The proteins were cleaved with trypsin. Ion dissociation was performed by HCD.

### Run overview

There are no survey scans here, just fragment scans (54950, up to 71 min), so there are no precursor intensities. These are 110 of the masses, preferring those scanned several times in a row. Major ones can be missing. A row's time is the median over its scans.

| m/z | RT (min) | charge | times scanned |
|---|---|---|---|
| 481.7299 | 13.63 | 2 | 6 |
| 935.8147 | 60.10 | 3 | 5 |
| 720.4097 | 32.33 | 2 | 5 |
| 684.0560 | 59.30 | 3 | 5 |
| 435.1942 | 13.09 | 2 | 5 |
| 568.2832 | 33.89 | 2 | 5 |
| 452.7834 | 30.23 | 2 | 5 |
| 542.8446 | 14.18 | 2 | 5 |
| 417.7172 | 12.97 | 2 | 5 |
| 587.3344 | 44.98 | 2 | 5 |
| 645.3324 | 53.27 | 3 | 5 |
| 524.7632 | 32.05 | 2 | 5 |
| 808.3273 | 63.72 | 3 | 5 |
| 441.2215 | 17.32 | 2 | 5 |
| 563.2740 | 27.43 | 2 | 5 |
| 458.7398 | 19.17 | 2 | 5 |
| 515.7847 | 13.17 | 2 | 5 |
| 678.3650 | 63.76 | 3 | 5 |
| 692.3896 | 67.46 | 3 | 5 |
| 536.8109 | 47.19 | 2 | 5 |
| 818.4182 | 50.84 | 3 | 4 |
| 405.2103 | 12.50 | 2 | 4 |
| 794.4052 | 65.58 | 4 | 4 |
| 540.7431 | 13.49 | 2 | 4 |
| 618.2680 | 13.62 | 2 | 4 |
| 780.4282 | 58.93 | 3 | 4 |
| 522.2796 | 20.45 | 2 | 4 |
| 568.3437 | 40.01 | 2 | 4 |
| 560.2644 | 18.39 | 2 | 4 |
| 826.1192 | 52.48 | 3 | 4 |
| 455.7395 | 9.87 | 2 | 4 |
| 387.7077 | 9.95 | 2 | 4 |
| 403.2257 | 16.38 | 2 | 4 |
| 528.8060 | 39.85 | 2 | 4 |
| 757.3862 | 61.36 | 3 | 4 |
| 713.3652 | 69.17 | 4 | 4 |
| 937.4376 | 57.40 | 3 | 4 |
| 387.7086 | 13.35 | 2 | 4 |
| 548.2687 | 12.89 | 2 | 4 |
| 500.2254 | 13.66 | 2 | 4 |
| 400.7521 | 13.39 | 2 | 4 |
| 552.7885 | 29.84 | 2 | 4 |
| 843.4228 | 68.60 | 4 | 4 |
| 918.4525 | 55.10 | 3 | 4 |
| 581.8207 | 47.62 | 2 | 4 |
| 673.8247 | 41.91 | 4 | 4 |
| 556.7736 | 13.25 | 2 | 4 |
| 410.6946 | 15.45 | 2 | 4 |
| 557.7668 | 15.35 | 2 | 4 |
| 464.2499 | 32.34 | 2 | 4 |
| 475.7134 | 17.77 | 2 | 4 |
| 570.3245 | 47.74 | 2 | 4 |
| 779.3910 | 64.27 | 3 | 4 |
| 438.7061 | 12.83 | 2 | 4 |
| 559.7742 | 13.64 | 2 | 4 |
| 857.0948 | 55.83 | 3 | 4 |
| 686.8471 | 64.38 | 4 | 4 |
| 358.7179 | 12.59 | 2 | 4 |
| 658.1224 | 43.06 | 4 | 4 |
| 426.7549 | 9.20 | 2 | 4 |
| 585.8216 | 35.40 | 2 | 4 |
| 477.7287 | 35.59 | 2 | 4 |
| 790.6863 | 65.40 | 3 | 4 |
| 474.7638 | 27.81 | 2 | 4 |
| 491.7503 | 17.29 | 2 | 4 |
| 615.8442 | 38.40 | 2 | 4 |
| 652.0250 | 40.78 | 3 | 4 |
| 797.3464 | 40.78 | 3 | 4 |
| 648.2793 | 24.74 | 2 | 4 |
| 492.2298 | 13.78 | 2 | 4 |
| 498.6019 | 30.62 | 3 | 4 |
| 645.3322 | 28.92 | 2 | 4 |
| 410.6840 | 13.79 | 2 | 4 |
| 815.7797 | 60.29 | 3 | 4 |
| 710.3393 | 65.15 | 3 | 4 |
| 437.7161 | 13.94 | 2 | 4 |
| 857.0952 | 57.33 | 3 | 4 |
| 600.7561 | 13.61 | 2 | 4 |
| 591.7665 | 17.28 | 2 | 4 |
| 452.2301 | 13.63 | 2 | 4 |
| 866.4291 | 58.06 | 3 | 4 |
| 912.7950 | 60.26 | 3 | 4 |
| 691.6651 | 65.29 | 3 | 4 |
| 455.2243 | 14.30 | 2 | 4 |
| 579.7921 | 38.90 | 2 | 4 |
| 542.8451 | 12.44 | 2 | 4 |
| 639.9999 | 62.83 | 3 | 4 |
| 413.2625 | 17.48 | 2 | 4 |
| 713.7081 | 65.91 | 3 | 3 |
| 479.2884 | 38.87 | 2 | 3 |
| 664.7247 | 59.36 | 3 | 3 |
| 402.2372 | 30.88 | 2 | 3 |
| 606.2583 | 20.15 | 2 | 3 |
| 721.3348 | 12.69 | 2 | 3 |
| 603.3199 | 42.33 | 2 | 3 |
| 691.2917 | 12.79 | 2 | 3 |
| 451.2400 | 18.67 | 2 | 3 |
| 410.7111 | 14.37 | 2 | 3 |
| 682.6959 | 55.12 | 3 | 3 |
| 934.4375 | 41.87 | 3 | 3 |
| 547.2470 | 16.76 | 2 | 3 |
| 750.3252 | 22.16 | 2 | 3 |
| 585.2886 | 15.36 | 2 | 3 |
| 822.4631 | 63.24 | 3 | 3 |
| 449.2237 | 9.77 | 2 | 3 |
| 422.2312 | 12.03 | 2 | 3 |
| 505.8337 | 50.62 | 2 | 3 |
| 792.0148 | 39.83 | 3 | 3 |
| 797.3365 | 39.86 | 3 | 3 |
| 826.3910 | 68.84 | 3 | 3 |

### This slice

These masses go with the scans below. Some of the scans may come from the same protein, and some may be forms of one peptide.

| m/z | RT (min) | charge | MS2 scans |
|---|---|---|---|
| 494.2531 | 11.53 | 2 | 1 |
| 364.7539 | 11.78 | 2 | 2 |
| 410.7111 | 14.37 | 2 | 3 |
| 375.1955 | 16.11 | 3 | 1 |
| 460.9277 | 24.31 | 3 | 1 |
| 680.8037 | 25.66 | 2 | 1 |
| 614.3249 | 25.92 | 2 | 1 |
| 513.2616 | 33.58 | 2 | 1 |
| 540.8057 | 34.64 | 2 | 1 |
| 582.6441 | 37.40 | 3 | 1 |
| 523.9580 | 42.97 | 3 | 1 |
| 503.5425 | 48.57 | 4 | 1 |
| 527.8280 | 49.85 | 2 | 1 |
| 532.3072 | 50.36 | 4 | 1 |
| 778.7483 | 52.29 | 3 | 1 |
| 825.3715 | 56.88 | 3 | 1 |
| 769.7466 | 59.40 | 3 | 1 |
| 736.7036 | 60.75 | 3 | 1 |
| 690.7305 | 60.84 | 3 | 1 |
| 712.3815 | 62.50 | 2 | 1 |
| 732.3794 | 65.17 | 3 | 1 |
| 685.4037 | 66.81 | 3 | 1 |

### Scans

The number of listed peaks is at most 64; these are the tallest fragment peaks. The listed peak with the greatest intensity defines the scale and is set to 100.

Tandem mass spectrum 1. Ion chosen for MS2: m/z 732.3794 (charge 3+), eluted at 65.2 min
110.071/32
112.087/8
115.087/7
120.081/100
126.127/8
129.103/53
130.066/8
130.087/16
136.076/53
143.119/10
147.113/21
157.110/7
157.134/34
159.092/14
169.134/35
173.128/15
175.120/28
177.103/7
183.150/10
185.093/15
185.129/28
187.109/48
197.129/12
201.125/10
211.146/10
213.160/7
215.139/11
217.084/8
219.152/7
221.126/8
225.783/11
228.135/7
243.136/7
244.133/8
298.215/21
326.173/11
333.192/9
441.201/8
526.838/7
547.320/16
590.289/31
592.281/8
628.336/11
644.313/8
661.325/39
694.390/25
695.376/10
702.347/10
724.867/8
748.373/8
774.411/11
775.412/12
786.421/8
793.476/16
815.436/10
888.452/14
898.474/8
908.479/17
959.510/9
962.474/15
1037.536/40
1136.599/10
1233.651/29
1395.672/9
Best candidate: AIIAPSMLSSDFANLASEAQR picked at isotope +3 (90%)
Assignments:
110.071/32 ?
112.087/8 Imm-R-NH3
115.087/7 ?
120.081/100 Imm-F
126.127/8 ?
129.103/53 ?
130.066/8 ?
130.087/16 ?
136.076/53 ?
143.119/10 ?
147.113/21 ?
157.110/7 y1-H2O+
157.134/34 a2+
159.092/14 ?
169.134/35 ?
173.128/15 ?
175.120/28 y1+
177.103/7 ?
183.150/10 ?
185.093/15 ?
185.129/28 b2+
187.109/48 ?
197.129/12 ?
201.125/10 ?
211.146/10 ?
213.160/7 ?
215.139/11 ?
217.084/8 ?
219.152/7 ?
221.126/8 ?
225.783/11 ?
228.135/7 ?
243.136/7 ?
244.133/8 ?
298.215/21 b3+
326.173/11 ?
333.192/9 ?
441.201/8 ?
526.838/7 ?
547.320/16 ?
590.289/31 y5+
592.281/8 ?
628.336/11 ?
644.313/8 ?
661.325/39 y6+
694.390/25 ?
695.376/10 ?
702.347/10 ?
724.867/8 ?
748.373/8 ?
774.411/11 y7+
775.412/12 y7+ 13C
786.421/8 ?
793.476/16 ?
815.436/10 ?
888.452/14 y8+
898.474/8 ?
908.479/17 ?
959.510/9 y9+
962.474/15 ?
1037.536/40 ?
1136.599/10 ?
1233.651/29 ?
1395.672/9 y13+

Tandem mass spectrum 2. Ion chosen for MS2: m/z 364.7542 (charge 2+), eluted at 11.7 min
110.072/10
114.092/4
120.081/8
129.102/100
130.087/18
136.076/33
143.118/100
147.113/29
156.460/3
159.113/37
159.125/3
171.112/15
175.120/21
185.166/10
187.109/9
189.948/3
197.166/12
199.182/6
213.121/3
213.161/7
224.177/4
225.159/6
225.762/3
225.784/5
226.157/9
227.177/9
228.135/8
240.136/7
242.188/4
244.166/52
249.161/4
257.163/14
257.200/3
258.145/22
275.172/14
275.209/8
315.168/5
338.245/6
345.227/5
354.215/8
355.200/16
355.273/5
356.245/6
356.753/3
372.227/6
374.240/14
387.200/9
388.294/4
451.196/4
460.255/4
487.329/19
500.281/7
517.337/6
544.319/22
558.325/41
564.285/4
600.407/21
Best candidate: KILVAGK (95%)
Assignments:
110.072/10 ?
114.092/4 ?
120.081/8 ?
129.102/100 y1-H2O+
130.087/18 y1-NH3+
136.076/33 ?
143.118/100 ?
147.113/29 y1+
156.460/3 ?
159.113/37 ?
159.125/3 ?
171.112/15 ?
175.120/21 ?
185.166/10 ?
187.109/9 y2-NH3+
189.948/3 ?
197.166/12 ?
199.182/6 ?
213.121/3 ?
213.161/7 ?
224.177/4 b2-H2O+
225.159/6 b2-NH3+
225.762/3 ?
225.784/5 ?
226.157/9 ?
227.177/9 ?
228.135/8 int(VAG)
240.136/7 ?
242.188/4 b2+
244.166/52 y5++
249.161/4 ?
257.163/14 y3-H2O+
257.200/3 ?
258.145/22 y3-NH3+
275.172/14 y3+
275.209/8 ?
315.168/5 ?
338.245/6 b3-NH3+
345.227/5 ?
354.215/8 ?
355.200/16 ?
355.273/5 b3+
356.245/6 parent-NH3++
356.753/3 ?
372.227/6 ?
374.240/14 y4+
387.200/9 ?
388.294/4 ?
451.196/4 ?
460.255/4 ?
487.329/19 y5+
500.281/7 ?
517.337/6 ?
544.319/22 ?
558.325/41 ?
564.285/4 ?
600.407/21 y6+

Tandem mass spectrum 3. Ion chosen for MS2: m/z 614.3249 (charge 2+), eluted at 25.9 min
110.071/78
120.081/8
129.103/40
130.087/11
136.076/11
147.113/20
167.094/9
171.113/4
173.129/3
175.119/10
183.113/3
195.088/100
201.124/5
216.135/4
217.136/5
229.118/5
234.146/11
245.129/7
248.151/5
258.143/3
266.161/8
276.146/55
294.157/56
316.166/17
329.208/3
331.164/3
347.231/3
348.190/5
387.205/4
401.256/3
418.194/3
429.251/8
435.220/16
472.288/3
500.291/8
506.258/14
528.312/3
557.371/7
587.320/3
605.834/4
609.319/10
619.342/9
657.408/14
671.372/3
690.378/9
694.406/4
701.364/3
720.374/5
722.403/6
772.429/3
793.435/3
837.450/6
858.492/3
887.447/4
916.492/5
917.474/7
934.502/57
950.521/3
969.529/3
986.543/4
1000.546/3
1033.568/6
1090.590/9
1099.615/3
Best candidate: HGVPFALASNSK (99%)
Assignments:
110.071/78 Imm-H
120.081/8 Imm-F
129.103/40 y1-H2O+
130.087/11 y1-NH3+
136.076/11 ?
147.113/20 y1+
167.094/9 a2+
171.113/4 ?
173.129/3 ?
175.119/10 ?
183.113/3 ?
195.088/100 b2+
201.124/5 ?
216.135/4 y2-H2O+
217.136/5 int(PF-CO)
229.118/5 ?
234.146/11 y2+
245.129/7 int(PF)
248.151/5 ?
258.143/3 ?
266.161/8 a3+
276.146/55 b3-H2O+
294.157/56 b3+
316.166/17 int(PFA)
329.208/3 ?
331.164/3 y3-NH3+
347.231/3 ?
348.190/5 y3+
387.205/4 ?
401.256/3 ?
418.194/3 y4-NH3+
429.251/8 int(PFAL)
435.220/16 y4+
472.288/3 ?
500.291/8 int(PFALA)
506.258/14 y5+
528.312/3 ?
557.371/7 ?
587.320/3 int(PFALAS)
605.834/4 ?
609.319/10 b6+
619.342/9 y6+
657.408/14 ?
671.372/3 ?
690.378/9 y7+
694.406/4 a7+
701.364/3 ?
720.374/5 ?
722.403/6 b7+
772.429/3 ?
793.435/3 b8+
837.450/6 y8+
858.492/3 ?
887.447/4 ?
916.492/5 y9-H2O+
917.474/7 y9-NH3+
934.502/57 y9+
950.521/3 ?
969.529/3 ?
986.543/4 ?
1000.546/3 ?
1033.568/6 y10+
1090.590/9 y11+
1099.615/3 ?

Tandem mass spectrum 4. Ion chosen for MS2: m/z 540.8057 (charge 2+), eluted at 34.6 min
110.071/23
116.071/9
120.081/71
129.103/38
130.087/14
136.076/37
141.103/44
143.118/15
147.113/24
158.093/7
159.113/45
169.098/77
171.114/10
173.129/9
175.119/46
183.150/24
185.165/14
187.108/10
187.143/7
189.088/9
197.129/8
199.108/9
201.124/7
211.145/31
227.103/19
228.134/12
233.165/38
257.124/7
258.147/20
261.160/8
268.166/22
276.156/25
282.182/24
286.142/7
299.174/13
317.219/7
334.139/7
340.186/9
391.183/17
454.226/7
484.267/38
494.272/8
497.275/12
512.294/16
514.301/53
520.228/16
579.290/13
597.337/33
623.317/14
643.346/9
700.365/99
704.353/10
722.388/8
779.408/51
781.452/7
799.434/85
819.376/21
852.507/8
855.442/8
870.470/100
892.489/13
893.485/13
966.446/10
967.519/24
Best candidate: LPAVGEPLER (99%)
Assignments:
110.071/23 ?
116.071/9 ?
120.081/71 ?
129.103/38 ?
130.087/14 ?
136.076/37 ?
141.103/44 ?
143.118/15 ?
147.113/24 ?
158.093/7 y1-NH3+
159.113/45 ?
169.098/77 ?
171.114/10 ?
173.129/9 ?
175.119/46 y1+
183.150/24 a2+
185.165/14 ?
187.108/10 ?
187.143/7 ?
189.088/9 ?
197.129/8 ?
199.108/9 ?
201.124/7 ?
211.145/31 b2+
227.103/19 ?
228.134/12 int(AVG)
233.165/38 ?
257.124/7 ?
258.147/20 ?
261.160/8 ?
268.166/22 int(PAV)
276.156/25 ?
282.182/24 b3+
286.142/7 int(VGE)
299.174/13 ?
317.219/7 ?
334.139/7 ?
340.186/9 int(EPL)
391.183/17 ?
454.226/7 ?
484.267/38 y9++
494.272/8 ?
497.275/12 y4-NH3+
512.294/16 ?
514.301/53 y4+
520.228/16 ?
579.290/13 ?
597.337/33 ?
623.317/14 ?
643.346/9 y5+
700.365/99 y6+
704.353/10 ?
722.388/8 ?
779.408/51 ?
781.452/7 ?
799.434/85 y7+
819.376/21 ?
852.507/8 ?
855.442/8 ?
870.470/100 y8+
892.489/13 ?
893.485/13 ?
966.446/10 ?
967.519/24 y9+

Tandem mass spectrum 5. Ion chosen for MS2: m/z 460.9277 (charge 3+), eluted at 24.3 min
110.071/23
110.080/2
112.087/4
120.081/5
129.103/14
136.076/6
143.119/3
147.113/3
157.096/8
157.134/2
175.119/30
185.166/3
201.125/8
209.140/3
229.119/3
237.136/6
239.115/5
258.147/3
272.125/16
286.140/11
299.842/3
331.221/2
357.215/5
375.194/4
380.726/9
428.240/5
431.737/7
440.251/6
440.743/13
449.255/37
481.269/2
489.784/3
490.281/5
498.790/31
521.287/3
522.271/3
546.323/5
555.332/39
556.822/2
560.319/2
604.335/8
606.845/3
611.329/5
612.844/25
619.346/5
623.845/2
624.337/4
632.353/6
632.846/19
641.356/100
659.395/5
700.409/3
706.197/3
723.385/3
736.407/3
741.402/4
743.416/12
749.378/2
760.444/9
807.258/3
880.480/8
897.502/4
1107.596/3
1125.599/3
Best candidate: VGDIVHTLTNRR (99%)
Assignments:
110.071/23 Imm-H
110.080/2 ?
112.087/4 Imm-R-NH3
120.081/5 ?
129.103/14 a2+
136.076/6 ?
143.119/3 ?
147.113/3 ?
157.096/8 b2+
157.134/2 ?
175.119/30 y1+
185.166/3 ?
201.125/8 int(DI-CO)
209.140/3 int(VH-CO)
229.119/3 int(DI)
237.136/6 int(VH)
239.115/5 int(HT)
258.147/3 ?
272.125/16 b3+
286.140/11 int(GDI)
299.842/3 ?
331.221/2 y2+
357.215/5 ?
375.194/4 ?
380.726/9 y6++
428.240/5 y3-NH3+
431.737/7 ?
440.251/6 y7-H2O++
440.743/13 y7-NH3++
449.255/37 y7++
481.269/2 ?
489.784/3 y8-H2O++
490.281/5 y8-NH3++
498.790/31 y8++
521.287/3 ?
522.271/3 ?
546.323/5 y9-H2O++
555.332/39 y9++
556.822/2 ?
560.319/2 ?
604.335/8 y10-NH3++
606.845/3 ?
611.329/5 ?
612.844/25 y10++
619.346/5 ?
623.845/2 ?
624.337/4 ?
632.353/6 y11-H2O++
632.846/19 y11-NH3++
641.356/100 y11++
659.395/5 y5+
700.409/3 ?
706.197/3 ?
723.385/3 ?
736.407/3 ?
741.402/4 ?
743.416/12 y6-NH3+
749.378/2 ?
760.444/9 y6+
807.258/3 ?
880.480/8 y7-NH3+
897.502/4 y7+
1107.596/3 ?
1125.599/3 ?

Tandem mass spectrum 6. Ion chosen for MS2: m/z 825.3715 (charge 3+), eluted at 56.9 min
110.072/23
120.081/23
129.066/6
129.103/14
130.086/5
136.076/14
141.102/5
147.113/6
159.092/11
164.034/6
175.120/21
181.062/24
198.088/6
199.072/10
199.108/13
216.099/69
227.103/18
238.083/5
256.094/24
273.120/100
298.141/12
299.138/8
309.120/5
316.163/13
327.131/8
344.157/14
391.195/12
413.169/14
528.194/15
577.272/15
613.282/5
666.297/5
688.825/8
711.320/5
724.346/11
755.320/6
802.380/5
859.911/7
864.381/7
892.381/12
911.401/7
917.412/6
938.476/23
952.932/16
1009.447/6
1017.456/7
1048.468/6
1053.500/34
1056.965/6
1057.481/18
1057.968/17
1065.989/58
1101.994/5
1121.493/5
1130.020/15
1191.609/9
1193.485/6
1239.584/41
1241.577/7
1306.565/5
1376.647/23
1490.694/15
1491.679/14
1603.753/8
Best candidate: SQGAPEADDLNHWDITFWSER (99%)
Assignments:
110.072/23 Imm-H
120.081/23 Imm-F
129.066/6 int(GA)
129.103/14 ?
130.086/5 ?
136.076/14 ?
141.102/5 ?
147.113/6 ?
159.092/11 Imm-W
164.034/6 ?
175.120/21 y1+
181.062/24 ?
198.088/6 b2-H2O+
199.072/10 b2-NH3+
199.108/13 int(PE-CO)
216.099/69 b2+
227.103/18 int(PE)
238.083/5 ?
256.094/24 b3-NH3+
273.120/100 b3+
298.141/12 int(APE)
299.138/8 ?
309.120/5 ?
316.163/13 a4+
327.131/8 b4-NH3+
344.157/14 b4+
391.195/12 y3+
413.169/14 int(PEAD)
528.194/15 int(PEADD)
577.272/15 y4+
613.282/5 ?
666.297/5 ?
688.825/8 y10++
711.320/5 b13++
724.346/11 y5+
755.320/6 ?
802.380/5 y12++
859.911/7 y13++
864.381/7 ?
892.381/12 ?
911.401/7 ?
917.412/6 y14++
938.476/23 y7+
952.932/16 y15++
1009.447/6 ?
1017.456/7 y16++
1048.468/6 ?
1053.500/34 y8+
1056.965/6 y17-H2O++
1057.481/18 y17-NH3++
1057.968/17 ?
1065.989/58 y17++
1101.994/5 ?
1121.493/5 y19-NH3++
1130.020/15 y19++
1191.609/9 ?
1193.485/6 ?
1239.584/41 y9+
1241.577/7 ?
1306.565/5 ?
1376.647/23 y10+
1490.694/15 y11+
1491.679/14 ?
1603.753/8 y12+

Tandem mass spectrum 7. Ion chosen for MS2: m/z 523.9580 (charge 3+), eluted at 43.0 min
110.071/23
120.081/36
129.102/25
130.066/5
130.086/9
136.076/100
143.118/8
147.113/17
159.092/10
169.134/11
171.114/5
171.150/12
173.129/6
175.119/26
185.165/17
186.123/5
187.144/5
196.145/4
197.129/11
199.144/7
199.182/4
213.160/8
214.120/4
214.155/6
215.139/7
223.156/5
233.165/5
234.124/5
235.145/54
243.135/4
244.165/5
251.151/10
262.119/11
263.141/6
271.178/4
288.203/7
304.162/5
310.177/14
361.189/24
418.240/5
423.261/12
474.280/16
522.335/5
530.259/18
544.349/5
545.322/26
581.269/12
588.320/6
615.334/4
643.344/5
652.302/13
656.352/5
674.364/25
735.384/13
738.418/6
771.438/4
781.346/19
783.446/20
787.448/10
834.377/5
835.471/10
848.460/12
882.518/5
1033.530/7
Best candidate: QIVPVFDKLPEER (90%)
Assignments:
110.071/23 ?
120.081/36 Imm-F
129.102/25 ?
130.066/5 ?
130.086/9 ?
136.076/100 ?
143.118/8 ?
147.113/17 ?
159.092/10 ?
169.134/11 ?
171.114/5 ?
171.150/12 ?
173.129/6 ?
175.119/26 y1+
185.165/17 ?
186.123/5 ?
187.144/5 ?
196.145/4 ?
197.129/11 ?
199.144/7 ?
199.182/4 ?
213.160/8 ?
214.120/4 ?
214.155/6 a2+
215.139/7 ?
223.156/5 ?
233.165/5 ?
234.124/5 ?
235.145/54 ?
243.135/4 ?
244.165/5 ?
251.151/10 ?
262.119/11 ?
263.141/6 ?
271.178/4 ?
288.203/7 ?
304.162/5 y2+
310.177/14 ?
361.189/24 ?
418.240/5 ?
423.261/12 ?
474.280/16 ?
522.335/5 ?
530.259/18 y4+
544.349/5 ?
545.322/26 ?
581.269/12 ?
588.320/6 ?
615.334/4 y10++
643.344/5 y5+
652.302/13 ?
656.352/5 y11-NH3++
674.364/25 ?
735.384/13 ?
738.418/6 ?
771.438/4 y6+
781.346/19 ?
783.446/20 ?
787.448/10 ?
834.377/5 ?
835.471/10 ?
848.460/12 ?
882.518/5 ?
1033.530/7 y8+

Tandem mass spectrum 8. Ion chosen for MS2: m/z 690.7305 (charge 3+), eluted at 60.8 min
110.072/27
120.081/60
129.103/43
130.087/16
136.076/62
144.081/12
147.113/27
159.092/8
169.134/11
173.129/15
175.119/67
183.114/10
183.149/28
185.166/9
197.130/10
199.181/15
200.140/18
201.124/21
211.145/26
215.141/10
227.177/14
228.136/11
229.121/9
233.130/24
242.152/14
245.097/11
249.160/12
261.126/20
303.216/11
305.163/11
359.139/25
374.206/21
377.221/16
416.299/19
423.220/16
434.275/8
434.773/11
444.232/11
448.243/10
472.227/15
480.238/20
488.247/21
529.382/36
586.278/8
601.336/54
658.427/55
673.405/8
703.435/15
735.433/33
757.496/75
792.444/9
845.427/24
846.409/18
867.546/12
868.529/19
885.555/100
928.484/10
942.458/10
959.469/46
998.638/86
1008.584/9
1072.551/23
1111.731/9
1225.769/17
Best candidate: LPYLNPM[Oxidation]NILQVEILKR (95%)
Assignments:
110.072/27 ?
120.081/60 ?
129.103/43 ?
130.087/16 ?
136.076/62 Imm-Y
144.081/12 ?
147.113/27 ?
159.092/8 ?
169.134/11 ?
173.129/15 ?
175.119/67 y1+
183.114/10 ?
183.149/28 a2+
185.166/9 ?
197.130/10 ?
199.181/15 int(IL-CO)
200.140/18 y3-NH3++
201.124/21 int(VE-CO)
211.145/26 b2+
215.141/10 ?
227.177/14 int(IL)
228.136/11 int(LN)
229.121/9 int(VE)
233.130/24 int(PY-CO)
242.152/14 int(LQ)
245.097/11 int(PM[Oxidation])
249.160/12 ?
261.126/20 int(PY)
303.216/11 y2+
305.163/11 ?
359.139/25 int(NPM[Oxidation])
374.206/21 b3+
377.221/16 ?
416.299/19 y3+
423.220/16 ?
434.275/8 y7-H2O++
434.773/11 y7-NH3++
444.232/11 ?
448.243/10 ?
472.227/15 int(LNPM[Oxidation])
480.238/20 ?
488.247/21 ?
529.382/36 y4+
586.278/8 ?
601.336/54 b5+
658.427/55 y5+
673.405/8 ?
703.435/15 y12-CH4SO++
735.433/33 y12++
757.496/75 y6+
792.444/9 ?
845.427/24 b7+
846.409/18 ?
867.546/12 y7-H2O+
868.529/19 y7-NH3+
885.555/100 y7+
928.484/10 ?
942.458/10 ?
959.469/46 b8+
998.638/86 y8+
1008.584/9 ?
1072.551/23 b9+
1111.731/9 y9+
1225.769/17 y10+

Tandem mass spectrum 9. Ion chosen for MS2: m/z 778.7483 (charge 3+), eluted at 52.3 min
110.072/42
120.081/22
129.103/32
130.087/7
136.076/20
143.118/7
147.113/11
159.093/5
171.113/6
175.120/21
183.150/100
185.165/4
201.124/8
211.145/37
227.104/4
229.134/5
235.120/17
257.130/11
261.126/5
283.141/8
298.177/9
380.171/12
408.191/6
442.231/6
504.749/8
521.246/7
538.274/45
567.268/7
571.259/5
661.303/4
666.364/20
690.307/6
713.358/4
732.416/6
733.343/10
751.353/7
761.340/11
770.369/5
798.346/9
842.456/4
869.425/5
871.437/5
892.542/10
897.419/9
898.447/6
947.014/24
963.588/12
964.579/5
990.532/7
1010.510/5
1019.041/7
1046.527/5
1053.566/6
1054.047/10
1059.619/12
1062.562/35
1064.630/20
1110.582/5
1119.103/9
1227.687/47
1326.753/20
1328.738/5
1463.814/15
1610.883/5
Best candidate: PLSGSPANFHVYTALLKPHER (99%)
Assignments:
110.072/42 Imm-H
120.081/22 Imm-F
129.103/32 ?
130.087/7 ?
136.076/20 Imm-Y
143.118/7 ?
147.113/11 ?
159.093/5 ?
171.113/6 ?
175.120/21 y1+
183.150/100 a2+
185.165/4 ?
201.124/8 int(LS)
211.145/37 b2+
227.104/4 ?
229.134/5 ?
235.120/17 int(PH)
257.130/11 ?
261.126/5 y4-NH3++
283.141/8 int(PAN)
298.177/9 b3+
380.171/12 ?
408.191/6 ?
442.231/6 b5+
504.749/8 b10++
521.246/7 y4-NH3+
538.274/45 y4+
567.268/7 int(PANFH)
571.259/5 ?
661.303/4 ?
666.364/20 y5+
690.307/6 ?
713.358/4 ?
732.416/6 y12++
733.343/10 ?
751.353/7 ?
761.340/11 ?
770.369/5 ?
798.346/9 ?
842.456/4 ?
869.425/5 ?
871.437/5 b9+
892.542/10 y7+
897.419/9 ?
898.447/6 ?
947.014/24 y16++
963.588/12 y8+
964.579/5 ?
990.532/7 y17++
1010.510/5 ?
1019.041/7 y18++
1046.527/5 ?
1053.566/6 y19-H2O++
1054.047/10 y19-NH3++
1059.619/12 ?
1062.562/35 y19++
1064.630/20 y9+
1110.582/5 y20-NH3++
1119.103/9 y20++
1227.687/47 y10+
1326.753/20 y11+
1328.738/5 ?
1463.814/15 y12+
1610.883/5 y13+

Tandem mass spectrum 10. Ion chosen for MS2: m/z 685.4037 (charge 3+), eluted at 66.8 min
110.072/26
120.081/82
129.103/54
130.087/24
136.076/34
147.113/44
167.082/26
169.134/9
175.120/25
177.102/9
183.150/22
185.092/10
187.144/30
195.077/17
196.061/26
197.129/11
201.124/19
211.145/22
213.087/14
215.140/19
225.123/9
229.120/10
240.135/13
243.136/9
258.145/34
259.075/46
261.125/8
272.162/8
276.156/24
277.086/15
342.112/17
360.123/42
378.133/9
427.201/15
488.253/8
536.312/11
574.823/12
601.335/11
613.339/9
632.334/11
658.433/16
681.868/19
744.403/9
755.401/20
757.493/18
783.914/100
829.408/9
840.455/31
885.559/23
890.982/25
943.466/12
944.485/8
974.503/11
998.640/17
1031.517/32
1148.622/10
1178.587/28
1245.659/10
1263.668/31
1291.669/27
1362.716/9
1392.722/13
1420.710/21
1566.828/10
Compared with scan 8, the neutral mass is about 15.98 Da lighter. Recurring here: that scan's b2+, b5+, y1+, y5+, y6+, y7+ and y8+.
Best candidate: LPYLNPMNILQVEILKR (90%)
Assignments:
110.072/26 ?
120.081/82 ?
129.103/54 ?
130.087/24 ?
136.076/34 Imm-Y
147.113/44 ?
167.082/26 ?
169.134/9 ?
175.120/25 y1+
177.102/9 ?
183.150/22 a2+
185.092/10 ?
187.144/30 ?
195.077/17 ?
196.061/26 ?
197.129/11 ?
201.124/19 ?
211.145/22 b2+
213.087/14 ?
215.140/19 ?
225.123/9 ?
229.120/10 ?
240.135/13 ?
243.136/9 ?
258.145/34 ?
259.075/46 ?
261.125/8 ?
272.162/8 ?
276.156/24 ?
277.086/15 ?
342.112/17 ?
360.123/42 ?
378.133/9 ?
427.201/15 ?
488.253/8 ?
536.312/11 ?
574.823/12 ?
601.335/11 b5+
613.339/9 ?
632.334/11 ?
658.433/16 y5+
681.868/19 ?
744.403/9 ?
755.401/20 ?
757.493/18 y6+
783.914/100 ?
829.408/9 ?
840.455/31 ?
885.559/23 y7+
890.982/25 ?
943.466/12 b8+
944.485/8 ?
974.503/11 ?
998.640/17 y8+
1031.517/32 ?
1148.622/10 ?
1178.587/28 ?
1245.659/10 ?
1263.668/31 ?
1291.669/27 ?
1362.716/9 ?
1392.722/13 ?
1420.710/21 ?
1566.828/10 ?
Probably co-isolated: EM[Oxidation]TLGFVDLLRDDFIEK (3+, m/z 686.35): y1+ 147.113, y2+ 276.156, b2+ 277.086, b3+ 378.133, y4+ 536.312, y10+ 1263.668, b11+ 1291.669, y13+ 1566.828

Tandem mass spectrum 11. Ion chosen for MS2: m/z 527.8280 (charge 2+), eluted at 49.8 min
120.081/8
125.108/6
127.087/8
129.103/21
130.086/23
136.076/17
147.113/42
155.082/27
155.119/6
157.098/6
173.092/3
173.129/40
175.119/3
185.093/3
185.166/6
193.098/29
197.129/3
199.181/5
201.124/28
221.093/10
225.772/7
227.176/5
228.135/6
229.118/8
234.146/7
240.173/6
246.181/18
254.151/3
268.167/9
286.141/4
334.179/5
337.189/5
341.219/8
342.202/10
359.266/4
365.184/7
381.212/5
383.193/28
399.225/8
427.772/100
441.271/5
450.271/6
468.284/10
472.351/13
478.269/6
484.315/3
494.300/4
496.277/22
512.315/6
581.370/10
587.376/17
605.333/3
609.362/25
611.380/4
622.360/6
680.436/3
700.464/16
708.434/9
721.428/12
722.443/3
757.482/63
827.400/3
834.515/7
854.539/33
Best candidate: LSPGIDLLVK (99%)
Assignments:
120.081/8 ?
125.108/6 ?
127.087/8 int(PG-CO)
129.103/21 y1-H2O+
130.086/23 y1-NH3+
136.076/17 ?
147.113/42 y1+
155.082/27 int(PG)
155.119/6 ?
157.098/6 int(SP-CO)
173.092/3 ?
173.129/40 a2+
175.119/3 ?
185.093/3 int(SP)
185.166/6 ?
193.098/29 ?
197.129/3 ?
199.181/5 int(LL-CO)
201.124/28 b2+
221.093/10 ?
225.772/7 ?
227.176/5 int(LL)
228.135/6 ?
229.118/8 int(ID)
234.146/7 ?
240.173/6 ?
246.181/18 y2+
254.151/3 ?
268.167/9 int(PGI)
286.141/4 int(GID)
334.179/5 ?
337.189/5 b4-H2O+
341.219/8 ?
342.202/10 int(IDL)
359.266/4 y3+
365.184/7 ?
381.212/5 ?
383.193/28 int(PGID)
399.225/8 int(GIDL)
427.772/100 y8++
441.271/5 int(DLLV)
450.271/6 b5-H2O+
468.284/10 b5+
472.351/13 y4+
478.269/6 ?
484.315/3 ?
494.300/4 ?
496.277/22 int(PGIDL)
512.315/6 ?
581.370/10 ?
587.376/17 y5+
605.333/3 ?
609.362/25 int(PGIDLL)
611.380/4 ?
622.360/6 ?
680.436/3 ?
700.464/16 y6+
708.434/9 ?
721.428/12 ?
722.443/3 ?
757.482/63 y7+
827.400/3 ?
834.515/7 ?
854.539/33 y8+

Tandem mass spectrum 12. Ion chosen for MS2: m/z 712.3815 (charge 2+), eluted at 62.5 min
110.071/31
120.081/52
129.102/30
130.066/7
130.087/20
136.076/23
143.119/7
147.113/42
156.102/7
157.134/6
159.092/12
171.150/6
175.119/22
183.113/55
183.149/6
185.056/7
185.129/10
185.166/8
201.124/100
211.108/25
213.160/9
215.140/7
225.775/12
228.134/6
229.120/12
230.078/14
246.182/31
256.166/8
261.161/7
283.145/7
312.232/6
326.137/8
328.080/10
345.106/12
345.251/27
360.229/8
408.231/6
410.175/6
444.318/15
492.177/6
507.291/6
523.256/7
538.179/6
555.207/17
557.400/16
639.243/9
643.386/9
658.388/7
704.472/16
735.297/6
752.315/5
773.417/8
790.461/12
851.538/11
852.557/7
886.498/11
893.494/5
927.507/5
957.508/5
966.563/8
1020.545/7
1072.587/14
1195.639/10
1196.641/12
Best candidate: EVDNDFFLVVVK (90%)
Assignments:
110.071/31 ?
120.081/52 Imm-F
129.102/30 y1-H2O+
130.066/7 ?
130.087/20 y1-NH3+
136.076/23 ?
143.119/7 ?
147.113/42 y1+
156.102/7 ?
157.134/6 ?
159.092/12 ?
171.150/6 ?
175.119/22 ?
183.113/55 ?
183.149/6 ?
185.056/7 ?
185.129/10 ?
185.166/8 int(LV-CO)
201.124/100 a2+
211.108/25 b2-H2O+
213.160/9 int(LV)
215.140/7 ?
225.775/12 ?
228.134/6 ?
229.120/12 b2+
230.078/14 int(DN)
246.182/31 y2+
256.166/8 ?
261.161/7 int(FL)
283.145/7 ?
312.232/6 int(LVV)
326.137/8 b3-H2O+
328.080/10 ?
345.106/12 int(DND)
345.251/27 y3+
360.229/8 int(FLV)
408.231/6 int(FFL)
410.175/6 int(DFF)
444.318/15 y4+
492.177/6 int(DNDF)
507.291/6 ?
523.256/7 int(DFFL)
538.179/6 ?
555.207/17 b5-H2O+
557.400/16 y5+
639.243/9 ?
643.386/9 ?
658.388/7 ?
704.472/16 y6+
735.297/6 ?
752.315/5 ?
773.417/8 ?
790.461/12 ?
851.538/11 y7+
852.557/7 ?
886.498/11 ?
893.494/5 ?
927.507/5 ?
957.508/5 ?
966.563/8 y8+
1020.545/7 ?
1072.587/14 ?
1195.639/10 y10+
1196.641/12 y10+ 13C

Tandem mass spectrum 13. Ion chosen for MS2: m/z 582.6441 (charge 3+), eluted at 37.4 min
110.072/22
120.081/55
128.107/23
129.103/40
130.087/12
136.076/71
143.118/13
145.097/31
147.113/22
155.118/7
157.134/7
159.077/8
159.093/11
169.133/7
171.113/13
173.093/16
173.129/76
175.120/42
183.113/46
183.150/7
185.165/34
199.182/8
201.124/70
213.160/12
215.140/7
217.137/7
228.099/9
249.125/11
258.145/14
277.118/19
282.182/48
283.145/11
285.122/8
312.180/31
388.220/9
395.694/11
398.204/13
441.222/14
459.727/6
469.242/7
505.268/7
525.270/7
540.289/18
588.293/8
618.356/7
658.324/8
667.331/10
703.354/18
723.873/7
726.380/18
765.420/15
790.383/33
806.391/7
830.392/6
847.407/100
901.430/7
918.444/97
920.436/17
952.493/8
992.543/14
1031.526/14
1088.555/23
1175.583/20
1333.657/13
Best candidate: VTVLGTSGLAGSYVEHR (99%)
Assignments:
110.072/22 Imm-H
120.081/55 ?
128.107/23 ?
129.103/40 ?
130.087/12 ?
136.076/71 Imm-Y
143.118/13 int(LG-CO)
145.097/31 ?
147.113/22 ?
155.118/7 ?
157.134/7 ?
159.077/8 int(GT)
159.093/11 ?
169.133/7 ?
171.113/13 int(LG)
173.093/16 ?
173.129/76 a2+
175.120/42 y1+
183.113/46 b2-H2O+
183.150/7 ?
185.165/34 int(VL-CO)
199.182/8 ?
201.124/70 b2+
213.160/12 int(VL)
215.140/7 ?
217.137/7 ?
228.099/9 ?
249.125/11 ?
258.145/14 int(SGL)
277.118/19 ?
282.182/48 b3-H2O+
283.145/11 ?
285.122/8 ?
312.180/31 y2+
388.220/9 ?
395.694/11 y6++
398.204/13 ?
441.222/14 y3+
459.727/6 y8++
469.242/7 ?
505.268/7 ?
525.270/7 ?
540.289/18 y4+
588.293/8 y11++
618.356/7 ?
658.324/8 y13-H2O++
667.331/10 y13++
703.354/18 y5+
723.873/7 y14++
726.380/18 ?
765.420/15 ?
790.383/33 y6+
806.391/7 ?
830.392/6 ?
847.407/100 y7+
901.430/7 ?
918.444/97 y8+
920.436/17 ?
952.493/8 ?
992.543/14 ?
1031.526/14 y9+
1088.555/23 y10+
1175.583/20 y11+
1333.657/13 y13+

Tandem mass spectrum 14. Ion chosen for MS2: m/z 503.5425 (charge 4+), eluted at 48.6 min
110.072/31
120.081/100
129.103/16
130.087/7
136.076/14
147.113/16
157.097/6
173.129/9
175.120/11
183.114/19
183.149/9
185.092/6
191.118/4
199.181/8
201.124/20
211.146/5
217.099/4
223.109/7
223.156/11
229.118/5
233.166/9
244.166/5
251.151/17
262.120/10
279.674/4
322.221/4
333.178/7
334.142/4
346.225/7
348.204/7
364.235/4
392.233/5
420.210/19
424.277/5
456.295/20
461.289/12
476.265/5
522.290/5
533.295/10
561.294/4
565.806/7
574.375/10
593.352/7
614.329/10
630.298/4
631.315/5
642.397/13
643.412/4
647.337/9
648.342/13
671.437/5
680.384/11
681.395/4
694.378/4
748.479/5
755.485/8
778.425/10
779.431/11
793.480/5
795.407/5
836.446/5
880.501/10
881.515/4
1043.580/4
Best candidate: IPIHLPLPSYSLSHPIAR (99%)
Assignments:
110.072/31 Imm-H
120.081/100 ?
129.103/16 ?
130.087/7 ?
136.076/14 Imm-Y
147.113/16 ?
157.097/6 ?
173.129/9 ?
175.120/11 y1+
183.114/19 ?
183.149/9 a2+
185.092/6 ?
191.118/4 ?
199.181/8 ?
201.124/20 ?
211.146/5 b2+
217.099/4 ?
223.109/7 ?
223.156/11 ?
229.118/5 ?
233.166/9 ?
244.166/5 ?
251.151/17 ?
262.120/10 ?
279.674/4 ?
322.221/4 ?
333.178/7 ?
334.142/4 ?
346.225/7 ?
348.204/7 int(PIH)
364.235/4 int(IHL)
392.233/5 ?
420.210/19 ?
424.277/5 ?
456.295/20 y4+
461.289/12 b4+
476.265/5 ?
522.290/5 y9++
533.295/10 ?
561.294/4 ?
565.806/7 y10++
574.375/10 b5+
593.352/7 y5+
614.329/10 y11++
630.298/4 ?
631.315/5 ?
642.397/13 ?
643.412/4 ?
647.337/9 ?
648.342/13 ?
671.437/5 b6+
680.384/11 y6+
681.395/4 ?
694.378/4 ?
748.479/5 ?
755.485/8 ?
778.425/10 b14++
779.431/11 ?
793.480/5 y7+
795.407/5 ?
836.446/5 ?
880.501/10 y8+
881.515/4 ?
1043.580/4 y9+

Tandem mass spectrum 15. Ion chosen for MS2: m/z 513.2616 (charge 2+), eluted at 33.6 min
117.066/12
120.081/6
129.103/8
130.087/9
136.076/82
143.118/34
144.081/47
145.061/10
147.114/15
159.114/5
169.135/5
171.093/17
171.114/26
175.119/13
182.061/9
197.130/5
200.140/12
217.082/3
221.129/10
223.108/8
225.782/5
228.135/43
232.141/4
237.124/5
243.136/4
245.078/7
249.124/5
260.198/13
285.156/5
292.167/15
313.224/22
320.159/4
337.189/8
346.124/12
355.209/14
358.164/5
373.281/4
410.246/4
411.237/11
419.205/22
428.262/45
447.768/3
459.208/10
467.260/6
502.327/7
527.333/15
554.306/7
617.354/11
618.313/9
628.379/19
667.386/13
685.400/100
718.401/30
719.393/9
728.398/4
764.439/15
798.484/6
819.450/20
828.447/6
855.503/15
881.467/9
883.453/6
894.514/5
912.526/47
Best candidate: GSYTDELLK (50%); else GSYTDELIK (50%)
Leucine and isoleucine cannot be told apart here.
Assignments (first sequence):
117.066/12 a2+
120.081/6 ?
129.103/8 y1-H2O+
130.087/9 y1-NH3+
136.076/82 Imm-Y
143.118/34 ?
144.081/47 ?
145.061/10 b2+
147.114/15 y1+
159.114/5 ?
169.135/5 ?
171.093/17 ?
171.114/26 ?
175.119/13 ?
182.061/9 ?
197.130/5 ?
200.140/12 ?
217.082/3 ?
221.129/10 ?
223.108/8 ?
225.782/5 ?
228.135/43 ?
232.141/4 ?
237.124/5 ?
243.136/4 ?
245.078/7 ?
249.124/5 ?
260.198/13 y2+
285.156/5 ?
292.167/15 ?
313.224/22 ?
320.159/4 ?
337.189/8 ?
346.124/12 int(TDE)
355.209/14 ?
358.164/5 int(DEL)
373.281/4 y3+
410.246/4 ?
411.237/11 ?
419.205/22 ?
428.262/45 ?
447.768/3 ?
459.208/10 int(TDEL)
467.260/6 ?
502.327/7 y4+
527.333/15 ?
554.306/7 ?
617.354/11 y5+
618.313/9 ?
628.379/19 ?
667.386/13 ?
685.400/100 ?
718.401/30 y6+
719.393/9 ?
728.398/4 ?
764.439/15 ?
798.484/6 ?
819.450/20 ?
828.447/6 ?
855.503/15 ?
881.467/9 y7+
883.453/6 ?
894.514/5 ?
912.526/47 ?

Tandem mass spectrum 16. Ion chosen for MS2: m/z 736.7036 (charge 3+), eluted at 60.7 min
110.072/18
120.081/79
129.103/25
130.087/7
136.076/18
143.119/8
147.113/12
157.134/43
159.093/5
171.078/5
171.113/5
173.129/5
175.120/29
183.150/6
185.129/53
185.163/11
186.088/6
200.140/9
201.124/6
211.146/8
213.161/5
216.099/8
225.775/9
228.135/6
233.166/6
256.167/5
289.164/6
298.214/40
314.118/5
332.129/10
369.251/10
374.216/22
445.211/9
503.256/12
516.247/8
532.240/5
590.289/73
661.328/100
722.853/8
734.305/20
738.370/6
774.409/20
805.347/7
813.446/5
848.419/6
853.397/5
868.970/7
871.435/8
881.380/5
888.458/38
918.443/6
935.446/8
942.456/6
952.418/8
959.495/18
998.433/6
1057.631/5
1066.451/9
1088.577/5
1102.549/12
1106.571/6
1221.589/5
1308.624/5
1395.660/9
Best candidate: AIIAPSM[Oxidation]LSSDFANLASEAQR (99%)
Assignments:
110.072/18 ?
120.081/79 Imm-F
129.103/25 ?
130.087/7 ?
136.076/18 ?
143.119/8 ?
147.113/12 ?
157.134/43 a2+
159.093/5 ?
171.078/5 ?
171.113/5 ?
173.129/5 int(LS-CO)
175.120/29 y1+
183.150/6 ?
185.129/53 b2+
185.163/11 ?
186.088/6 int(AN)
200.140/9 int(NL-CO)
201.124/6 int(LS)
211.146/8 ?
213.161/5 ?
216.099/8 ?
225.775/9 ?
228.135/6 int(NL)
233.166/6 ?
256.167/5 ?
289.164/6 ?
298.214/40 b3+
314.118/5 int(PSM[Oxidation]-H2O)
332.129/10 int(PSM[Oxidation])
369.251/10 b4+
374.216/22 y3+
445.211/9 int(PSM[Oxidation]L)
503.256/12 y4+
516.247/8 ?
532.240/5 ?
590.289/73 y5+
661.328/100 y6+
722.853/8 ?
734.305/20 ?
738.370/6 ?
774.409/20 y7+
805.347/7 ?
813.446/5 ?
848.419/6 ?
853.397/5 ?
868.970/7 ?
871.435/8 y8-NH3+
881.380/5 ?
888.458/38 y8+
918.443/6 ?
935.446/8 ?
942.456/6 ?
952.418/8 ?
959.495/18 y9+
998.433/6 ?
1057.631/5 ?
1066.451/9 ?
1088.577/5 ?
1102.549/12 b11+
1106.571/6 y10+
1221.589/5 y11+
1308.624/5 y12+
1395.660/9 y13+

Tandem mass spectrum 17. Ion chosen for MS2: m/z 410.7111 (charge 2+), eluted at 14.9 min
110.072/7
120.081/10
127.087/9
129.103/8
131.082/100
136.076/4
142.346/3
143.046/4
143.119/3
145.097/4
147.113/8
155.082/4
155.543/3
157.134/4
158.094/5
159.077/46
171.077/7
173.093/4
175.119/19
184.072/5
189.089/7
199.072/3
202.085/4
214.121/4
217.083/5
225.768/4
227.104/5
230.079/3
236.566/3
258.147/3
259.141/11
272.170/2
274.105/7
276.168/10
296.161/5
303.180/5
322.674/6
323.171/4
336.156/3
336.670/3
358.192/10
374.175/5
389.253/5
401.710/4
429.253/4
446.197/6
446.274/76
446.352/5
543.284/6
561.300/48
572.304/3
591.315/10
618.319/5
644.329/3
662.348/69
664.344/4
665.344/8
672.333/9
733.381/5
Best candidate: SATDGLTR (99%)
Assignments:
110.072/7 ?
120.081/10 ?
127.087/9 ?
129.103/8 ?
131.082/100 a2+
136.076/4 ?
142.346/3 ?
143.046/4 ?
143.119/3 ?
145.097/4 int(AT-CO)
147.113/8 ?
155.082/4 int(AT-H2O)
155.543/3 ?
157.134/4 ?
158.094/5 y1-NH3+
159.077/46 b2+
171.077/7 ?
173.093/4 int(AT)
175.119/19 y1+
184.072/5 ?
189.089/7 int(TD-CO)
199.072/3 int(TD-H2O)
202.085/4 ?
214.121/4 ?
217.083/5 int(TD)
225.768/4 ?
227.104/5 ?
230.079/3 ?
236.566/3 ?
258.147/3 ?
259.141/11 y2-NH3+
272.170/2 ?
274.105/7 int(TDG)
276.168/10 y2+
296.161/5 ?
303.180/5 ?
322.674/6 y6-H2O++
323.171/4 ?
336.156/3 ?
336.670/3 ?
358.192/10 y7-H2O++
374.175/5 ?
389.253/5 y3+
401.710/4 parent-H2O++
429.253/4 ?
446.197/6 ?
446.274/76 y4+
446.352/5 ?
543.284/6 y5-H2O+
561.300/48 y5+
572.304/3 ?
591.315/10 ?
618.319/5 ?
644.329/3 y6-H2O+
662.348/69 y6+
664.344/4 ?
665.344/8 ?
672.333/9 ?
733.381/5 y7+

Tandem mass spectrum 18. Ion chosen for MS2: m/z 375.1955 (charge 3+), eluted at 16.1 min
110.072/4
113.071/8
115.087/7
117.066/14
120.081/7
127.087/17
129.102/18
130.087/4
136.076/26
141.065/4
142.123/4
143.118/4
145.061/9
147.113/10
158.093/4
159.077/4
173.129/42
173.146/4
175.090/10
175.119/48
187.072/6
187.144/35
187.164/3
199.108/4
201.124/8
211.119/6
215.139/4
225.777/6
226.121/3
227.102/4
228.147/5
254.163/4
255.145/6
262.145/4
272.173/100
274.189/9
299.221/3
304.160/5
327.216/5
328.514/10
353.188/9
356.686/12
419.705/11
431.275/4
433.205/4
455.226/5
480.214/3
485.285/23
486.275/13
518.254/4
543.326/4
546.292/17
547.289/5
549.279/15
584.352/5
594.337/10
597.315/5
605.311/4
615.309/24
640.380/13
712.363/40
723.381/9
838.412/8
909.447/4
Best candidate: TIADEYQKR (99%)
Assignments:
110.072/4 ?
113.071/8 ?
115.087/7 ?
117.066/14 ?
120.081/7 ?
127.087/17 ?
129.102/18 ?
130.087/4 ?
136.076/26 Imm-Y
141.065/4 ?
142.123/4 ?
143.118/4 ?
145.061/9 ?
147.113/10 ?
158.093/4 y1-NH3+
159.077/4 ?
173.129/42 ?
173.146/4 ?
175.090/10 ?
175.119/48 y1+
187.072/6 ?
187.144/35 a2+
187.164/3 ?
199.108/4 ?
201.124/8 ?
211.119/6 ?
215.139/4 b2+
225.777/6 ?
226.121/3 ?
227.102/4 ?
228.147/5 ?
254.163/4 ?
255.145/6 ?
262.145/4 ?
272.173/100 ?
274.189/9 ?
299.221/3 ?
304.160/5 ?
327.216/5 ?
328.514/10 ?
353.188/9 y5-H2O++
356.686/12 ?
419.705/11 y6++
431.275/4 y3+
433.205/4 ?
455.226/5 y7++
480.214/3 ?
485.285/23 ?
486.275/13 ?
518.254/4 ?
543.326/4 ?
546.292/17 ?
547.289/5 ?
549.279/15 ?
584.352/5 ?
594.337/10 y4+
597.315/5 ?
605.311/4 ?
615.309/24 ?
640.380/13 ?
712.363/40 ?
723.381/9 y5+
838.412/8 y6+
909.447/4 y7+

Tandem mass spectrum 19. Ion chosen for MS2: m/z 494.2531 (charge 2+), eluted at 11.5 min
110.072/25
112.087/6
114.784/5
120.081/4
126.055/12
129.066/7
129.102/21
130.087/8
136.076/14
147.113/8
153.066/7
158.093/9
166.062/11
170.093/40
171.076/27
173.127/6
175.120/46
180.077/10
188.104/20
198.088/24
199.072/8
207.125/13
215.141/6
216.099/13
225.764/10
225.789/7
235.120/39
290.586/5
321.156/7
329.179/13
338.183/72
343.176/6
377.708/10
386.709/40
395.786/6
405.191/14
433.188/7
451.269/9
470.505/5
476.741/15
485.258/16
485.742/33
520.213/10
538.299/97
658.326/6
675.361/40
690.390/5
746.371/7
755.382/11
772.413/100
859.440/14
Best candidate: QSPHSLYR (99%)
Assignments:
110.072/25 Imm-H
112.087/6 Imm-R-NH3
114.784/5 ?
120.081/4 ?
126.055/12 ?
129.066/7 ?
129.102/21 ?
130.087/8 ?
136.076/14 Imm-Y
147.113/8 ?
153.066/7 ?
158.093/9 y1-NH3+
166.062/11 ?
170.093/40 ?
171.076/27 ?
173.127/6 ?
175.120/46 y1+
180.077/10 ?
188.104/20 a2+
198.088/24 b2-H2O+
199.072/8 b2-NH3+
207.125/13 int(PH-CO)
215.141/6 ?
216.099/13 b2+
225.764/10 ?
225.789/7 ?
235.120/39 int(PH)
290.586/5 ?
321.156/7 y2-NH3+
329.179/13 y5-H2O++
338.183/72 y2+
343.176/6 ?
377.708/10 y6-H2O++
386.709/40 y6++
395.786/6 ?
405.191/14 ?
433.188/7 b4-NH3+
451.269/9 y3+
470.505/5 ?
476.741/15 ?
485.258/16 ?
485.742/33 parent-NH3++
520.213/10 b5-NH3+
538.299/97 y4+
658.326/6 ?
675.361/40 y5+
690.390/5 ?
746.371/7 ?
755.382/11 y6-NH3+
772.413/100 y6+
859.440/14 y7+

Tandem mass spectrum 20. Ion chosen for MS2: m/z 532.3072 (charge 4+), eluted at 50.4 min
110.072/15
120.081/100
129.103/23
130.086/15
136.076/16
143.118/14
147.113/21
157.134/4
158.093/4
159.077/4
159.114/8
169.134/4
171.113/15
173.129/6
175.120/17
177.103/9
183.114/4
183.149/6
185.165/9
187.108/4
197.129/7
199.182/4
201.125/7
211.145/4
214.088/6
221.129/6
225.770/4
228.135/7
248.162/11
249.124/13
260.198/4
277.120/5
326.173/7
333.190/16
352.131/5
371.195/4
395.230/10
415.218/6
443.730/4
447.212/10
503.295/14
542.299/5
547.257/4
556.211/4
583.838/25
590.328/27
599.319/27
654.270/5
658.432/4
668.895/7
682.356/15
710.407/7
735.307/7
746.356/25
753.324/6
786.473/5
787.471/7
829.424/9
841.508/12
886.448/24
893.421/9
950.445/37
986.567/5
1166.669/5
Best candidate: AGVLLHHLPIDIGTVSGISAR (90%)
Assignments:
110.072/15 Imm-H
120.081/100 ?
129.103/23 ?
130.086/15 ?
136.076/16 ?
143.118/14 ?
147.113/21 ?
157.134/4 ?
158.093/4 y1-NH3+
159.077/4 ?
159.114/8 ?
169.134/4 ?
171.113/15 ?
173.129/6 ?
175.120/17 y1+
177.103/9 ?
183.114/4 ?
183.149/6 ?
185.165/9 ?
187.108/4 ?
197.129/7 ?
199.182/4 ?
201.125/7 ?
211.145/4 ?
214.088/6 ?
221.129/6 ?
225.770/4 ?
228.135/7 b3+
248.162/11 ?
249.124/13 ?
260.198/4 ?
277.120/5 ?
326.173/7 int(PID)
333.190/16 y3+
352.131/5 ?
371.195/4 ?
395.230/10 ?
415.218/6 ?
443.730/4 ?
447.212/10 ?
503.295/14 y5+
542.299/5 ?
547.257/4 ?
556.211/4 ?
583.838/25 b11++
590.328/27 y6+
599.319/27 ?
654.270/5 ?
658.432/4 ?
668.895/7 b13++
682.356/15 ?
710.407/7 b7-H2O+
735.307/7 ?
746.356/25 ?
753.324/6 ?
786.473/5 ?
787.471/7 ?
829.424/9 ?
841.508/12 b8+
886.448/24 ?
893.421/9 ?
950.445/37 ?
986.567/5 ?
1166.669/5 b11+

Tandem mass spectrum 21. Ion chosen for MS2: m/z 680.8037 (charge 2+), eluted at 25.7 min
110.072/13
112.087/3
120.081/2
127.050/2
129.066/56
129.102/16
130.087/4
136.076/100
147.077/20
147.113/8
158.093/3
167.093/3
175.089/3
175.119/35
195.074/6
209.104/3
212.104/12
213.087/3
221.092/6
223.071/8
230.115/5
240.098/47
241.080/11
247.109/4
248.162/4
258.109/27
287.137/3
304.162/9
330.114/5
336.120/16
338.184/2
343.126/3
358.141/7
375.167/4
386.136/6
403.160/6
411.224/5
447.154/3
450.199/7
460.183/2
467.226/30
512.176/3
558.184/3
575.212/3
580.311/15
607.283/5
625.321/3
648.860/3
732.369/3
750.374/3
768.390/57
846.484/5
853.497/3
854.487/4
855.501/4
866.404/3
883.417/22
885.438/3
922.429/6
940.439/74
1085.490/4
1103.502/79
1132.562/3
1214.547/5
Best candidate: EQYGDSTIYER (99%)
Assignments:
110.072/13 ?
112.087/3 Imm-R-NH3
120.081/2 ?
127.050/2 ?
129.066/56 ?
129.102/16 ?
130.087/4 ?
136.076/100 Imm-Y
147.077/20 ?
147.113/8 ?
158.093/3 y1-NH3+
167.093/3 ?
175.089/3 ?
175.119/35 y1+
195.074/6 ?
209.104/3 ?
212.104/12 ?
213.087/3 ?
221.092/6 int(YG)
223.071/8 ?
230.115/5 a2+
240.098/47 b2-H2O+
241.080/11 b2-NH3+
247.109/4 ?
248.162/4 ?
258.109/27 b2+
287.137/3 y2-NH3+
304.162/9 y2+
330.114/5 ?
336.120/16 int(YGD)
338.184/2 ?
343.126/3 ?
358.141/7 ?
375.167/4 ?
386.136/6 ?
403.160/6 b3-H2O+
411.224/5 ?
447.154/3 ?
450.199/7 y3-NH3+
460.183/2 b4-H2O+
467.226/30 y3+
512.176/3 ?
558.184/3 ?
575.212/3 b5-H2O+
580.311/15 y4+
607.283/5 y10-H2O++
625.321/3 ?
648.860/3 ?
732.369/3 ?
750.374/3 y6-H2O+
768.390/57 y6+
846.484/5 ?
853.497/3 ?
854.487/4 ?
855.501/4 ?
866.404/3 ?
883.417/22 y7+
885.438/3 ?
922.429/6 y8-H2O+
940.439/74 y8+
1085.490/4 y9-H2O+
1103.502/79 y9+
1132.562/3 ?
1214.547/5 ?

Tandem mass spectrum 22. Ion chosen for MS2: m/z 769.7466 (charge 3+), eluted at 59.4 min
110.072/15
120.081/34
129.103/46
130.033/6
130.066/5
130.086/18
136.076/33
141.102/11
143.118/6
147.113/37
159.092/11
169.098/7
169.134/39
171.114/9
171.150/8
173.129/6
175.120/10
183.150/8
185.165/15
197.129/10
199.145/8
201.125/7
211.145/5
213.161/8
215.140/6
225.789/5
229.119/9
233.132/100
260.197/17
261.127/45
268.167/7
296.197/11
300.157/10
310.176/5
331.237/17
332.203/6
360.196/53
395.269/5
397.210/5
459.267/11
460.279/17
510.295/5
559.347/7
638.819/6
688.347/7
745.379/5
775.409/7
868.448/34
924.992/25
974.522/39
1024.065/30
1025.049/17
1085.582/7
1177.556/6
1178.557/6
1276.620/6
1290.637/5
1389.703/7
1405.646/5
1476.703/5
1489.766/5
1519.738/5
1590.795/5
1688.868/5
Best candidate: M[Oxidation]IVVLGELGGRDEYSLVEALK (99%)
Assignments:
110.072/15 ?
120.081/34 ?
129.103/46 y1-H2O+
130.033/6 ?
130.066/5 ?
130.086/18 y1-NH3+
136.076/33 Imm-Y
141.102/11 ?
143.118/6 int(LG-CO)
147.113/37 y1+
159.092/11 ?
169.098/7 ?
169.134/39 ?
171.114/9 int(LG)
171.150/8 int(VV-CO)
173.129/6 int(SL-CO)
175.120/10 ?
183.150/8 ?
185.165/15 int(IV-CO)
197.129/10 b2-CH4SO+
199.145/8 int(VV)
201.125/7 int(SL)
211.145/5 ?
213.161/8 int(IV)
215.140/6 ?
225.789/5 ?
229.119/9 int(VE)
233.132/100 a2+
260.197/17 y2+
261.127/45 b2+
268.167/7 ?
296.197/11 b3-CH4SO+
300.157/10 int(LGE)
310.176/5 ?
331.237/17 y3+
332.203/6 a3+
360.196/53 b3+
395.269/5 b4-CH4SO+
397.210/5 ?
459.267/11 b4+
460.279/17 y4+
510.295/5 ?
559.347/7 y5+
638.819/6 ?
688.347/7 ?
745.379/5 ?
775.409/7 y14++
868.448/34 y16++
924.992/25 y17++
974.522/39 y18++
1024.065/30 y19++
1025.049/17 ?
1085.582/7 ?
1177.556/6 ?
1178.557/6 ?
1276.620/6 ?
1290.637/5 ?
1389.703/7 ?
1405.646/5 ?
1476.703/5 ?
1489.766/5 ?
1519.738/5 ?
1590.795/5 ?
1688.868/5 ?

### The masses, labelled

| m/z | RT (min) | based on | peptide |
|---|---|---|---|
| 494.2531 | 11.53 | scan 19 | QSPHSLYR |
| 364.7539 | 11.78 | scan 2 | KILVAGK |
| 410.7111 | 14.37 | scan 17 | SATDGLTR |
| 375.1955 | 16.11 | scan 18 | TIADEYQKR |
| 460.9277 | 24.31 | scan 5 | VGDIVHTLTNRR |
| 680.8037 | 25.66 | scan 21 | EQYGDSTIYER |
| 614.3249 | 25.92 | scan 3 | HGVPFALASNSK |
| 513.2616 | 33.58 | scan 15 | GSYTDELLK (I or L uncertain) |
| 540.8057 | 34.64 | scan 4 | LPAVGEPLER |
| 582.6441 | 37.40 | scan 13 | VTVLGTSGLAGSYVEHR |
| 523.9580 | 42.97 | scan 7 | QIVPVFDKLPEER |
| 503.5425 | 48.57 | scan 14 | IPIHLPLPSYSLSHPIAR |
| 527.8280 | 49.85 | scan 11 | LSPGIDLLVK |
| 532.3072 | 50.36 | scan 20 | AGVLLHHLPIDIGTVSGISAR |
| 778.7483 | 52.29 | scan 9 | PLSGSPANFHVYTALLKPHER |
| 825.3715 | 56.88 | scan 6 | SQGAPEADDLNHWDITFWSER |
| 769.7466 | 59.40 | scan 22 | M[Oxidation]IVVLGELGGRDEYSLVEALK |
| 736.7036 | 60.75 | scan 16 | AIIAPSM[Oxidation]LSSDFANLASEAQR |
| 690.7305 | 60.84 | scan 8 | LPYLNPM[Oxidation]NILQVEILKR |
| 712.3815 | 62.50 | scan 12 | EVDNDFFLVVVK |
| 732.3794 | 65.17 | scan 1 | AIIAPSMLSSDFANLASEAQR picked at isotope +3 |
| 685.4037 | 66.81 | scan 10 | LPYLNPMNILQVEILKR |